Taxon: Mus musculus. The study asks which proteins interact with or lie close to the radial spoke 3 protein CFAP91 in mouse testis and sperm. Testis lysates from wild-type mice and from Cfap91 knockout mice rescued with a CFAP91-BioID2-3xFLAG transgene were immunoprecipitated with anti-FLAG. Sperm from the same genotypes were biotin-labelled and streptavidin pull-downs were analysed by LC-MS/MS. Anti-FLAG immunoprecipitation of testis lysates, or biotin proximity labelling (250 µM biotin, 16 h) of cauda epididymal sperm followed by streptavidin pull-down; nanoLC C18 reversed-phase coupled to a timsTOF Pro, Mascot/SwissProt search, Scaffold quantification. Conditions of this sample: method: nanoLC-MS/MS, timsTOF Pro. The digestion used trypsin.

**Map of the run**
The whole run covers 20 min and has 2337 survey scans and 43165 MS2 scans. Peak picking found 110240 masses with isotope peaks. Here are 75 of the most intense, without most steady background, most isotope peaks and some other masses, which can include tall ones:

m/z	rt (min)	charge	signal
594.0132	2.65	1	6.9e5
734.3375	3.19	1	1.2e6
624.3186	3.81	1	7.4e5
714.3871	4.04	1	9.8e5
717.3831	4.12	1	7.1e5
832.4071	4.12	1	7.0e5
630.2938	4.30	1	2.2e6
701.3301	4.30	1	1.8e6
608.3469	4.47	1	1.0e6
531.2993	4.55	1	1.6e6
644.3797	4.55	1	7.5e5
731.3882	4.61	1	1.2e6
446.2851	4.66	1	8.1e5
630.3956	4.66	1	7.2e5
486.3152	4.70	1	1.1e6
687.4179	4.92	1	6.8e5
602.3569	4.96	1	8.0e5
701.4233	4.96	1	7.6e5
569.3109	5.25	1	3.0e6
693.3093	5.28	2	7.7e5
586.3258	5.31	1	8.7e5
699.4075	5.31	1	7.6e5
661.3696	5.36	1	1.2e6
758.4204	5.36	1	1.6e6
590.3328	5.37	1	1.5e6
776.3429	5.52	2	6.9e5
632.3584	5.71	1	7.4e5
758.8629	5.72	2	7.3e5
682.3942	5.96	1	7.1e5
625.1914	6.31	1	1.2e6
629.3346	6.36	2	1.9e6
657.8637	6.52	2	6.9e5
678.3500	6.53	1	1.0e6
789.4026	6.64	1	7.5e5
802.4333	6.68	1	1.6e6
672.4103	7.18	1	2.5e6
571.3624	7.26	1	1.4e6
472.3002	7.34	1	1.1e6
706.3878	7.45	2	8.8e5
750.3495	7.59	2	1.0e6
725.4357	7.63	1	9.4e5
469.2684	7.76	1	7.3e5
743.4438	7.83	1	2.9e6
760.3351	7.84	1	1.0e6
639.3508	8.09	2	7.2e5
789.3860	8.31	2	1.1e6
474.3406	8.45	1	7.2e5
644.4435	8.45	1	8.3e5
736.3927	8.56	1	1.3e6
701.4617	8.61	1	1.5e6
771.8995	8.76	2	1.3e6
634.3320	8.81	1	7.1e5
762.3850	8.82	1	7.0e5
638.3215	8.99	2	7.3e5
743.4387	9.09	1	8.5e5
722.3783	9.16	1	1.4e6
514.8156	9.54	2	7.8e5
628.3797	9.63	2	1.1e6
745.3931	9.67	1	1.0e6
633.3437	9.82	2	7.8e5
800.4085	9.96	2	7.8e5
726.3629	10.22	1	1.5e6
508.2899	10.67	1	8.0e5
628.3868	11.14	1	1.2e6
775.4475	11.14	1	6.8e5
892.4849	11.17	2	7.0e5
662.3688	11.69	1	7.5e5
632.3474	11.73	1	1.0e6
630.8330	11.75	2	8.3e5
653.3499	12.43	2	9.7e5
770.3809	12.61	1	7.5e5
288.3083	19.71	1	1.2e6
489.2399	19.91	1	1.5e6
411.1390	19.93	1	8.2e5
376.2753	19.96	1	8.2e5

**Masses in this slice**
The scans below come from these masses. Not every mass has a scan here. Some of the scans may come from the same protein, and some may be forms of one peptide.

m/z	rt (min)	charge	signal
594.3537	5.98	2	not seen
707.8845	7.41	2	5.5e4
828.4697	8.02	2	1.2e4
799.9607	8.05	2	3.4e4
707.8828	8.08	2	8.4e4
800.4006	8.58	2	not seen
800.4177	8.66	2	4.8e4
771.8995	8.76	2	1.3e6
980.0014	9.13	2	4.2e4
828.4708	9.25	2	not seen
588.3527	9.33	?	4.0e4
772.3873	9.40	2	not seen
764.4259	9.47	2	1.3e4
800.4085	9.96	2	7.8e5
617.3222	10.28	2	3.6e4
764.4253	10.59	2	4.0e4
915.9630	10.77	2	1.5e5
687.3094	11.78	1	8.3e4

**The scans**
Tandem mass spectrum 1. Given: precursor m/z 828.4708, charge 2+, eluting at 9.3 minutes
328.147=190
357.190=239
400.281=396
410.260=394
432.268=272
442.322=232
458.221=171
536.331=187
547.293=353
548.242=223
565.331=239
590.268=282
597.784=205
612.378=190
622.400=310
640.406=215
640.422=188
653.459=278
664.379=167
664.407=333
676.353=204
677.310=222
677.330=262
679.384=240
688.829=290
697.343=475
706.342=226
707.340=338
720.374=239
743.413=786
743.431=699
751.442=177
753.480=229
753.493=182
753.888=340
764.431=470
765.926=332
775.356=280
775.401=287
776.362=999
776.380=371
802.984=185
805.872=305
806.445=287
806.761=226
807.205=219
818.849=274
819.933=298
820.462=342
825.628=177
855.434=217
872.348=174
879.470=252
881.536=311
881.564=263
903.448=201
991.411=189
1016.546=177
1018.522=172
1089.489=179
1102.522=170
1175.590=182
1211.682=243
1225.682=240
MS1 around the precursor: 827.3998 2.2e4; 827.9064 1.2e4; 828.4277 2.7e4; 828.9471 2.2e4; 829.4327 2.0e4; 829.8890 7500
Ions assigned: 432.268 b7-H2O++ | 547.293 y4 | 622.400 b5-H2O | 640.406 b5 | 679.384 y11++ | 743.413 y12++ | 753.493 b6 | 775.401 y6 | 881.536 b7 | 903.448 y7 | 1016.546 y8 | 1211.682 y10-NH3
Possible peptides:
- (cam)-LKEVLLQVEDERK [very low]
Protein: Myosin-11 (Myh11, O08638), if the peptide is right

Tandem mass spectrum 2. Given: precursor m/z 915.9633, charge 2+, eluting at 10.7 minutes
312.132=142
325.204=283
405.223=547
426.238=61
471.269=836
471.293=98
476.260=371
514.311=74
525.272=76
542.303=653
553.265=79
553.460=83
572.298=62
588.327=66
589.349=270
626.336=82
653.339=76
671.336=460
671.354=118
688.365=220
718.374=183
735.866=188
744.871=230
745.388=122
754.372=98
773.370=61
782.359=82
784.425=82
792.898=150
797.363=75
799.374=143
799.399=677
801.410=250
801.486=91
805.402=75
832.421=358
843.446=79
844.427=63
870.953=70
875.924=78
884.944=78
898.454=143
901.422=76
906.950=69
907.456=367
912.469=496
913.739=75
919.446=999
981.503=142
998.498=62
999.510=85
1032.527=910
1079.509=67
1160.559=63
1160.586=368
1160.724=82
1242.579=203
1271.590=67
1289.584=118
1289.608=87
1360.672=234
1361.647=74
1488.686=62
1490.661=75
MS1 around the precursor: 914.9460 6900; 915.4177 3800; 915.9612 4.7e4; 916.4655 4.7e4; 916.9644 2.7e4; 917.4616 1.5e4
Ions assigned: 525.272 b5-NH3 | 542.303 b5 | 572.298 y5-NH3 | 671.336 b6 | 718.374 y6 | 735.866 y13-H2O++ | 744.871 y13++ | 782.359 b7-NH3 | 792.898 y14-NH3++ | 799.399 b7 | 801.410 y14++ | 832.421 y7 | 901.422 y8-H2O | 906.950 prec-H2O++ | 907.456 prec-NH3++ | 912.469 b8 | 919.446 y8 | 981.503 b9-H2O | 999.510 b9 | 1032.527 y9 | 1160.586 y10 | 1242.579 b11 | 1289.608 y11 | 1360.672 y12
Possible peptides:
- (cam)-ATLQAEQLSNELATER [low]
Protein: Myosin-11 (Myh11, O08638), if the peptide is right

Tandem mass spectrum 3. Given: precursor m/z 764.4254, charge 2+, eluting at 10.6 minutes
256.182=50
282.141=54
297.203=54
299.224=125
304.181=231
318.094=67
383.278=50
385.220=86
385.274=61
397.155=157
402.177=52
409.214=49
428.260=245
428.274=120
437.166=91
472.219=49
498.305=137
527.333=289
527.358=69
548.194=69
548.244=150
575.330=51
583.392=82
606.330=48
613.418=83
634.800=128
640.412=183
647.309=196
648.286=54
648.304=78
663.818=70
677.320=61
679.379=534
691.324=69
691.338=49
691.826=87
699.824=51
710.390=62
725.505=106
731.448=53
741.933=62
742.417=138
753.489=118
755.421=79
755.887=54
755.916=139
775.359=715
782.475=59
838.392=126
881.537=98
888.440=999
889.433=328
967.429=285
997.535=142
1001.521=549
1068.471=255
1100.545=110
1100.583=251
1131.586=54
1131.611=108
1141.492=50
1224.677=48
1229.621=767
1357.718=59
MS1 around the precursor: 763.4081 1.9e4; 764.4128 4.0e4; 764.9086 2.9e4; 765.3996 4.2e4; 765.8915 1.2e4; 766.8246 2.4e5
Ions assigned: 640.412 b5 | 647.309 y5 | 679.379 y11++ | 753.489 b6 | 755.421 prec-H2O++ | 755.916 prec-NH3++ | 775.359 y6 | 881.537 b7 | 888.440 y7 | 1001.521 y8 | 1100.583 y9 | 1224.677 b10 | 1229.621 y10 | 1357.718 y11
Possible peptides:
- (cam)-LKEVLLQVEDER [medium]
Protein: Myosin-11 (Myh11, O08638), if the peptide is right

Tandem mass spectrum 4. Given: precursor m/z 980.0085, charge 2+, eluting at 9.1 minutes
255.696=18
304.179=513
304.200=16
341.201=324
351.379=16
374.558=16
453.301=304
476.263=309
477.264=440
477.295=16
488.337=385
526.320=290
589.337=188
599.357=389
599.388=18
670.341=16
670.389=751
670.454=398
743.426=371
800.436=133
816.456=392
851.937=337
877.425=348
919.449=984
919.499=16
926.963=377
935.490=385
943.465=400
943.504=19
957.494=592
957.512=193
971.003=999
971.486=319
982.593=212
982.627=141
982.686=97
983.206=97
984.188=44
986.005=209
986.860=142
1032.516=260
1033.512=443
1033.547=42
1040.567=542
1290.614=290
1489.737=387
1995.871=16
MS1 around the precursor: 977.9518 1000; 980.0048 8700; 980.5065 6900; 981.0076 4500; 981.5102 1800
Ions assigned: none made
Possible peptides: not identified

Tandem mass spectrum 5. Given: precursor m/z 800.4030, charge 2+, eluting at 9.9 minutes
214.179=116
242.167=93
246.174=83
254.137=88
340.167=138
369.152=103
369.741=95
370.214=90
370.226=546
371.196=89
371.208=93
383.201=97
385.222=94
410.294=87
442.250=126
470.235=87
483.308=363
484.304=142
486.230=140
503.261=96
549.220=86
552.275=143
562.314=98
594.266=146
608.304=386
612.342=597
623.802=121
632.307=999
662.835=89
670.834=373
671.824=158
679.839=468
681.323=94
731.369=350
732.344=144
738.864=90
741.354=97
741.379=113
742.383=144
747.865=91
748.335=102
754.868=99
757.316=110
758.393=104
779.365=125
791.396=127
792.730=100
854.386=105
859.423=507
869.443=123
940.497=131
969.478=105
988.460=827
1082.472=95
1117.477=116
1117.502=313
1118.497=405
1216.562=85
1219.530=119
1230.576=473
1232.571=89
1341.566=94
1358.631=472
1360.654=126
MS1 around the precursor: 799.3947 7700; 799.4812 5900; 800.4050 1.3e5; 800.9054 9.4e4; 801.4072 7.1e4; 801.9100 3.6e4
Ions assigned: 370.214 b3 | 371.196 int(QLE) | 486.230 y4-NH3 | 503.261 y4 | 612.342 b5 | 632.307 y5 | 670.834 y11-H2O++ | 679.839 y11++ | 731.369 y6 | 741.379 b6 | 791.396 prec-H2O++ | 859.423 y7 | 869.443 b7 | 988.460 y8 | 1117.502 y9 | 1118.497 y9 M+1 | 1230.576 y10 | 1358.631 y11
Possible peptides:
- (cam)-IAQLEEQVEQEAR [medium]
Protein: Myosin-11 (Myh11, O08638), if the peptide is right

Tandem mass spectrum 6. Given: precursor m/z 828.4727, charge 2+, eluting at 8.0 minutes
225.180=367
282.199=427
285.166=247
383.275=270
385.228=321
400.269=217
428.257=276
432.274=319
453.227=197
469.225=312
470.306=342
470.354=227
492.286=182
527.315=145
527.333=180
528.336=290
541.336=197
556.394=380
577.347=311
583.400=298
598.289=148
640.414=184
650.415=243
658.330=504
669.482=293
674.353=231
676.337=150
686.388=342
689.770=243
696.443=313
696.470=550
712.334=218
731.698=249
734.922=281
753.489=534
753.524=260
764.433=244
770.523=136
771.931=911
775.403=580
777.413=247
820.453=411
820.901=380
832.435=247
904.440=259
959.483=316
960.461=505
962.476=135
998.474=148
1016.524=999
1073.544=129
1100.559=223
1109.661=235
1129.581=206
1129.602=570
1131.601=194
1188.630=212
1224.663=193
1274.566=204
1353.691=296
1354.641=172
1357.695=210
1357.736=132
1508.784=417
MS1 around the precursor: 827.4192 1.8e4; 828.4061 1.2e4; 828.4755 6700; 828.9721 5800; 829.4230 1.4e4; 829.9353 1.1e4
Ions assigned: 428.257 b3 | 432.274 b7-H2O++ | 527.315 b4 | 640.414 b5 | 676.337 y5 | 753.489 b6 | 771.931 y12++ | 775.403 y6 | 1016.524 y8 | 1109.661 b9 | 1129.602 y9 | 1224.663 b10 | 1357.736 y11
Possible peptides:
- LK(cam)EVLLQVEDERK [low]
Protein: Myosin-11 (Myh11, O08638), if the peptide is right

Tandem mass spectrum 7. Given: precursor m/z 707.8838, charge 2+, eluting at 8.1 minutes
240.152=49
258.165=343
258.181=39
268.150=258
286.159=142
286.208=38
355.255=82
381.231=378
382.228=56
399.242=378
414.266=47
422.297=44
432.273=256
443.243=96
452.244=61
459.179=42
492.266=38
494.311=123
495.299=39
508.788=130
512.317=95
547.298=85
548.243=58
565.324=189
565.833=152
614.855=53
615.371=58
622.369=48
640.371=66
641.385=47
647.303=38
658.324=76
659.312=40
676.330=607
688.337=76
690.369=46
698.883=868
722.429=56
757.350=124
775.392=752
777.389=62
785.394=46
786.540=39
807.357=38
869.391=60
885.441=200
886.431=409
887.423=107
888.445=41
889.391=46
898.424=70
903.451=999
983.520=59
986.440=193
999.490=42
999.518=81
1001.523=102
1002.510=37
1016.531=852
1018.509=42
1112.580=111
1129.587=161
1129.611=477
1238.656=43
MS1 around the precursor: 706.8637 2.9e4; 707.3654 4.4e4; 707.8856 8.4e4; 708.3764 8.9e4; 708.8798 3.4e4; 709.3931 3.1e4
Ions assigned: 512.317 b4 | 547.298 y4 | 565.324 y9++ | 614.855 y10++ | 622.369 b5-H2O | 640.371 b5 | 658.324 y5-H2O | 659.312 y5-NH3 | 676.330 y5 | 698.883 prec-H2O++ | 775.392 y6 | 885.441 y7-H2O | 886.431 y7-NH3 | 903.451 y7 | 983.520 b8 | 999.518 y8-NH3 | 1016.531 y8 | 1112.580 y9-NH3 | 1129.611 y9
Possible peptides:
- (cam)-EVLLQVEDERK [medium]
- E(cam)VLLQVEDERK [very low]
Too few site-determining ions to place the modification firmly.
Protein: Myosin-11 (Myh11, O08638)

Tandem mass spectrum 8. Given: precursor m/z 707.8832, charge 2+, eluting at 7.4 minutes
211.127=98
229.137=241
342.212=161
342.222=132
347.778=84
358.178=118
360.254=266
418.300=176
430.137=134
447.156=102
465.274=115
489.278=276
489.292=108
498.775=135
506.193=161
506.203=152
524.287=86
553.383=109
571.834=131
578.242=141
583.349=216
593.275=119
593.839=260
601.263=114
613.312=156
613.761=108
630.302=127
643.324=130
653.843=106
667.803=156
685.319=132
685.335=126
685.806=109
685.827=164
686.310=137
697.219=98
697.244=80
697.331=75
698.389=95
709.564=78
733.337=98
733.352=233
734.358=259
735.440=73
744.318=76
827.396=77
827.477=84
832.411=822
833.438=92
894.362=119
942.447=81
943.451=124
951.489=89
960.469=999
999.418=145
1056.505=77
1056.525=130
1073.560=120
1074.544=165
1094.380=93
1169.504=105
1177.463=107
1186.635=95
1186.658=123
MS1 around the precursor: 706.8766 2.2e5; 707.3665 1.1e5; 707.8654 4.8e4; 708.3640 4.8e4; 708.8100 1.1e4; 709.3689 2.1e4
Ions assigned: 358.178 y5-H2O++ | 489.278 y3 | 583.349 b5 | 733.352 y5 | 832.411 y6 | 942.447 y7-H2O | 943.451 y7-NH3 | 960.469 y7 | 1056.525 y8-NH3 | 1073.560 y8 | 1186.635 y9
Possible peptides:
- EVLLQVEDE(cam)RK [medium]
Protein: Myosin-11 (Myh11, O08638), if the peptide is right

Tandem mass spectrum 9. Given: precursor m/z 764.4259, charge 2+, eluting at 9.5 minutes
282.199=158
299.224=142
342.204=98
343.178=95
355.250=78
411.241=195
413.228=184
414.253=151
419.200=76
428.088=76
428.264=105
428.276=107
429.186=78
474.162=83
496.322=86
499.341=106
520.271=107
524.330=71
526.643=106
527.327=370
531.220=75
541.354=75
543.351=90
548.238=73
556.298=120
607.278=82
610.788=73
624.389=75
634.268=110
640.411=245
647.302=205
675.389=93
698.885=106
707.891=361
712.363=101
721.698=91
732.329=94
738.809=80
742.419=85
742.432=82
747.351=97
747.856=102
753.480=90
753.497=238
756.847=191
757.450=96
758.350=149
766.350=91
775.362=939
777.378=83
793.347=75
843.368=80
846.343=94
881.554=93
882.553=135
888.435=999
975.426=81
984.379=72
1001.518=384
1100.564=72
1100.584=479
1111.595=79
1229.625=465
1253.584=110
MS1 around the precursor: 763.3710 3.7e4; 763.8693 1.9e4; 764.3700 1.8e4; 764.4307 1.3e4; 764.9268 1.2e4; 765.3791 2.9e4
Ions assigned: 342.204 int(EVL) | 527.327 b4 | 548.238 y4 | 640.411 b5 | 647.302 y5 | 698.885 y11-H2O++ | 707.891 y11++ | 753.480 b6 | 775.362 y6 | 881.554 b7 | 888.435 y7 | 1001.518 y8 | 1100.584 y9 | 1229.625 y10
Possible peptides:
- LK(cam)EVLLQVEDER [low]
- (cam)-LKEVLLQVEDER [very low]
Too few site-determining ions to place the modification firmly.
Protein: Myosin-11 (Myh11, O08638), if the peptide is right

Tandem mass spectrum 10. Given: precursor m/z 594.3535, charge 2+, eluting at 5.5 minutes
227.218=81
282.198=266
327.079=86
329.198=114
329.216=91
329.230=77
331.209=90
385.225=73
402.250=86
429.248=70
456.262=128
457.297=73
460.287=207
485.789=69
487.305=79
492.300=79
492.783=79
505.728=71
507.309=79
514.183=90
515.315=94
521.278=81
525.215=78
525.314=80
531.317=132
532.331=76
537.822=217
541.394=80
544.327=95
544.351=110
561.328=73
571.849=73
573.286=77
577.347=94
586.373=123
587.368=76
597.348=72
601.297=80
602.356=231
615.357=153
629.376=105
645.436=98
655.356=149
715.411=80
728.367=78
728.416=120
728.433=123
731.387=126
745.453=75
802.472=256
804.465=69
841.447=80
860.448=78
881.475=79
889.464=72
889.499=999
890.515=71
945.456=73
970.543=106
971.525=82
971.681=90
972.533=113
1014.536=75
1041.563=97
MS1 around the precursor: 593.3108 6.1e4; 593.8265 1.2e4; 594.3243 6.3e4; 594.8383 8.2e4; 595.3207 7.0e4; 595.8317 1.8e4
Ions assigned: 329.198 b6++ | 460.287 y4 | 485.789 b9++ | 531.317 y5 | 602.356 y6 | 728.433 b7 | 802.472 y8 | 889.499 y9 | 970.543 b9
Possible peptides:
- (cam)-LKSTVAALEAK [low]
- LK(cam)STVAALEAK [very low]
Too few site-determining ions to place the modification firmly.
Protein: Myosin-11 (Myh11, O08638), if the peptide is right

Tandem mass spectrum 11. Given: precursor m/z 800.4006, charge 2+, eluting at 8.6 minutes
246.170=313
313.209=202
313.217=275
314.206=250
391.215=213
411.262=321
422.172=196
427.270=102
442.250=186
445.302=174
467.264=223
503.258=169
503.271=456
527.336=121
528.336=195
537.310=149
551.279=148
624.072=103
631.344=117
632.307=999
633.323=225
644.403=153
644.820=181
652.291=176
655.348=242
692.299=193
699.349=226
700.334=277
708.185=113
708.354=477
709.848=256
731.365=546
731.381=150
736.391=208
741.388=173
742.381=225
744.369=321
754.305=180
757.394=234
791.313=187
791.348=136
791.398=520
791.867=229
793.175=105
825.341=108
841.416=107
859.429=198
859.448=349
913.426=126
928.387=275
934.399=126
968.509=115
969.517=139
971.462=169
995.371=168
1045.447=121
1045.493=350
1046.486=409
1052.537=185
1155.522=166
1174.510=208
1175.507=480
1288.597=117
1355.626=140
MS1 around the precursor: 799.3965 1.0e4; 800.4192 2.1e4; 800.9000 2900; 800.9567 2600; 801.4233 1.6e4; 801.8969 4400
Ions assigned: 503.258 y4 | 537.310 b5-H2O | 632.307 y5 | 699.349 y11-H2O++ | 708.354 y11++ | 731.365 y6 | 741.388 b6 | 791.398 prec-H2O++ | 841.416 y7-H2O | 859.429 y7 | 968.509 b8 | 969.517 b8 M+1 | 1045.493 y8 | 1174.510 y9
Possible peptides:
- IAQLEE(cam)QVEQEAR [medium]
Protein: Myosin-11 (Myh11, O08638), if the peptide is right

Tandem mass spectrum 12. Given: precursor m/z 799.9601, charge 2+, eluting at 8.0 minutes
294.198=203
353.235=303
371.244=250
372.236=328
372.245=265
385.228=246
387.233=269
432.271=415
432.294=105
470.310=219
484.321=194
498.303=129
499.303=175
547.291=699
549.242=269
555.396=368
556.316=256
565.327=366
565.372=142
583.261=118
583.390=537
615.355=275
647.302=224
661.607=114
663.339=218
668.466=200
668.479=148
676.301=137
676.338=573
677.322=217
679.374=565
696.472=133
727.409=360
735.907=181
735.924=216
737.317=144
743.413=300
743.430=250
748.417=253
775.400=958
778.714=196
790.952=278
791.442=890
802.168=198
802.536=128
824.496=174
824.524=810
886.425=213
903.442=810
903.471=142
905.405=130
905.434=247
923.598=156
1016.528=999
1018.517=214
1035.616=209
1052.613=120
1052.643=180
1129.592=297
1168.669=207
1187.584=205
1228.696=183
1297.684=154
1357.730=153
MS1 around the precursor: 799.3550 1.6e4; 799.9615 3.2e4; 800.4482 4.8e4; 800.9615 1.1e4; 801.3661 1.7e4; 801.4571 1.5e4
Ions assigned: 547.291 y4 | 556.316 y9-H2O++ | 565.327 y9++ | 565.372 b5-H2O | 583.390 b5 | 668.479 a6 | 676.338 y5 | 679.374 y11++ | 696.472 b6 | 743.413 y12++ | 775.400 y6 | 790.952 prec-H2O++ | 791.442 prec-NH3++ | 824.524 b7 | 886.425 y7-NH3 | 903.442 y7 | 923.598 b8 | 1016.528 y8 | 1035.616 b9-NH3 | 1052.643 b9 | 1228.696 y10 | 1357.730 y11
Possible peptides:
- LKEVLLQVEDERK [high]
Protein: Myosin-11 (Myh11, O08638)

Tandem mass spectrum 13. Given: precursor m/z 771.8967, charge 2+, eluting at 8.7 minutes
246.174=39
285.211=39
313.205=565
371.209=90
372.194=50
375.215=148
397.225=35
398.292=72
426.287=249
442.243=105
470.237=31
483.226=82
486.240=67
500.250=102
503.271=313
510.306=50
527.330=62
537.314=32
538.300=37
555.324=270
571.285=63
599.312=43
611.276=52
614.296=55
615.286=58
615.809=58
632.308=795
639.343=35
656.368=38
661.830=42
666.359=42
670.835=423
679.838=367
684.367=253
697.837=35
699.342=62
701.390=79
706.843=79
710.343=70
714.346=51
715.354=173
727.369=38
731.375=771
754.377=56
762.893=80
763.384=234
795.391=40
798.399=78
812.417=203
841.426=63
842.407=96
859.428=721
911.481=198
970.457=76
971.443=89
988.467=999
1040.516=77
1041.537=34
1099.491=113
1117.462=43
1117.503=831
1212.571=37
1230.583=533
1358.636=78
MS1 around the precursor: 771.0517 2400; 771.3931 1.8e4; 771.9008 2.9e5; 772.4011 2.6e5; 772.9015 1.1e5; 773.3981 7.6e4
Ions assigned: 486.240 y4-NH3 | 537.314 b5-H2O | 555.324 b5 | 614.296 y5-H2O | 615.809 y10++ | 632.308 y5 | 666.359 b6-H2O | 670.835 y11-H2O++ | 679.838 y11++ | 684.367 b6 | 706.843 y12-NH3++ | 714.346 y6-NH3 | 715.354 y12++ | 731.375 y6 | 762.893 prec-H2O++ | 763.384 prec-NH3++ | 795.391 b7-NH3 | 812.417 b7 | 841.426 y7-H2O | 842.407 y7-NH3 | 859.428 y7 | 911.481 b8 | 970.457 y8-H2O | 971.443 y8-NH3 | 988.467 y8 | 1040.516 b9 | 1099.491 y9-H2O | 1117.503 y9 | 1212.571 y10-H2O | 1230.583 y10 | 1358.636 y11
Possible peptides:
- IAQLEEQVEQEAR [high]
Protein: Myosin-11 (Myh11, O08638)

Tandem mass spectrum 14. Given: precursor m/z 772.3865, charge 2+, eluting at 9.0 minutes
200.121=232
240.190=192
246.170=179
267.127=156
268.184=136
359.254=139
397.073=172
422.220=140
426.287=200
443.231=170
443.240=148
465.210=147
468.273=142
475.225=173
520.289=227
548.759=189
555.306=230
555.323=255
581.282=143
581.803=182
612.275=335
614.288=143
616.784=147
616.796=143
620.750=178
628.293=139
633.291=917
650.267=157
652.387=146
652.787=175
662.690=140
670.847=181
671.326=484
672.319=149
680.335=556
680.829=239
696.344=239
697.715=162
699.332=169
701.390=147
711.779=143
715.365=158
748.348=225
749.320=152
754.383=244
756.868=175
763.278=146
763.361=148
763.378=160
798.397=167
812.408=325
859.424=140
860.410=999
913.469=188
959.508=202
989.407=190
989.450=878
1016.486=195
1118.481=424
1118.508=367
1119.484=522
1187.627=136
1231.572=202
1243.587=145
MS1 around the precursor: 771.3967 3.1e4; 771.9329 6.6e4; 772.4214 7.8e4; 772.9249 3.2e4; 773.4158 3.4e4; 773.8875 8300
Compared with scan 13, the neutral mass is about 0.98 Da heavier. Shared peaks include that scan's b7. Moved by the same mass, divided by the ion's charge: that scan's y5 to 633.291, y7 to 860.410, y8 to 989.450, y10 to 1231.572, y11++ to 680.335.
Ions assigned: 555.306 b5 | 633.291 y5 | 671.326 y11-H2O++ | 680.335 y11++ | 763.378 prec-H2O++ | 812.408 b7 | 860.410 y7 | 989.450 y8 | 1118.508 y9 | 1231.572 y10
Possible peptides:
- IAQLEEQVEQ(deam)EAR [fairly high]
- IAQLEEQ(deam)VEQEAR [very low]
Too few site-determining ions to place the modification firmly.
Protein: Myosin-11 (Myh11, O08638)

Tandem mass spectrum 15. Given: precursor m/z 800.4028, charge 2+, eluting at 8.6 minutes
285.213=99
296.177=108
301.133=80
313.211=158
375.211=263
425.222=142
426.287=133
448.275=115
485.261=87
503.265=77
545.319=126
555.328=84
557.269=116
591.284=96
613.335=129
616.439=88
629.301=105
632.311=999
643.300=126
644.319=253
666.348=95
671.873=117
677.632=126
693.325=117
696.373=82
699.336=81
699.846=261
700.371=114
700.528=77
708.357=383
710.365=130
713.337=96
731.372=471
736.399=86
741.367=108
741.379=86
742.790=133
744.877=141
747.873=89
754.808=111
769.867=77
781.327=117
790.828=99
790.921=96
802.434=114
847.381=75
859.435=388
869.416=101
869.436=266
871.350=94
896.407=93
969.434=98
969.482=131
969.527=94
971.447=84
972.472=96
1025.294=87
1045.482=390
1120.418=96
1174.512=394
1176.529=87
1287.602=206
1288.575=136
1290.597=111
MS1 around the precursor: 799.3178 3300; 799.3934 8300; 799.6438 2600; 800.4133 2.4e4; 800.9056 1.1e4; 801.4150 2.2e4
Relative to scan 13, the neutral mass is about 57.01 Da heavier. The peaks in common include scan 13's y5, y6 and y7. Shifted by that mass: scan 13's b6 to 741.379, b7 to 869.436, y8 to 1045.482, y9 to 1174.512, y10 to 1287.602.
Ions assigned: 503.265 y4 | 632.311 y5 | 644.319 y10++ | 699.336 y11-H2O++ | 731.372 y6 | 741.379 b6 | 859.435 y7 | 869.436 b7 | 1045.482 y8 | 1174.512 y9 | 1287.602 y10
Possible peptides:
- IAQLEE(cam)QVEQEAR [medium]
Protein: Myosin-11 (Myh11, O08638), if the peptide is right

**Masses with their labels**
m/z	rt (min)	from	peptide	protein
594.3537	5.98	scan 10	(cam)-LKSTVAALEAK (uncertain)	Myh11, if the peptide is right
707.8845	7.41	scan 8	EVLLQVEDE(cam)RK (uncertain)	Myh11, if the peptide is right
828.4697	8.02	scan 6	LK(cam)EVLLQVEDERK (uncertain)	Myh11, if the peptide is right
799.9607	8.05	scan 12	LKEVLLQVEDERK	Myh11
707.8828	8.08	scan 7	(cam)-EVLLQVEDERK (site uncertain)	Myh11
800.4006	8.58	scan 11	IAQLEE(cam)QVEQEAR (uncertain)	Myh11, if the peptide is right
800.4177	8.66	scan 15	IAQLEE(cam)QVEQEAR (uncertain)	Myh11, if the peptide is right
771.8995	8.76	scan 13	IAQLEEQVEQEAR	Myh11
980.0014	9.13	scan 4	unknown	-
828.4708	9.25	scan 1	(cam)-LKEVLLQVEDERK (only a guess)	Myh11, if the peptide is right
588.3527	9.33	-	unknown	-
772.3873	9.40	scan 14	IAQLEEQVEQ(deam)EAR (site uncertain)	Myh11
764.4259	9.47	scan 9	LK(cam)EVLLQVEDER (only a guess)	Myh11, if the peptide is right
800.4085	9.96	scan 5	(cam)-IAQLEEQVEQEAR (uncertain)	Myh11, if the peptide is right
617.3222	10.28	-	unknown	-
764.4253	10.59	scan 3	(cam)-LKEVLLQVEDER (uncertain)	Myh11, if the peptide is right
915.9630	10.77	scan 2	(cam)-ATLQAEQLSNELATER (uncertain)	Myh11, if the peptide is right
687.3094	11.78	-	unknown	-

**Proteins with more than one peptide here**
- Scans 7, 12, 13 and 14: 3 peptides of Myosin-11 (Myh11, O08638). These scans cover residues 1823-1835 and 1851-1863 of its 1972 residues. Scans 1, 2, 3, 5, 6, 8, 9, 10, 11 and 15 may belong here too.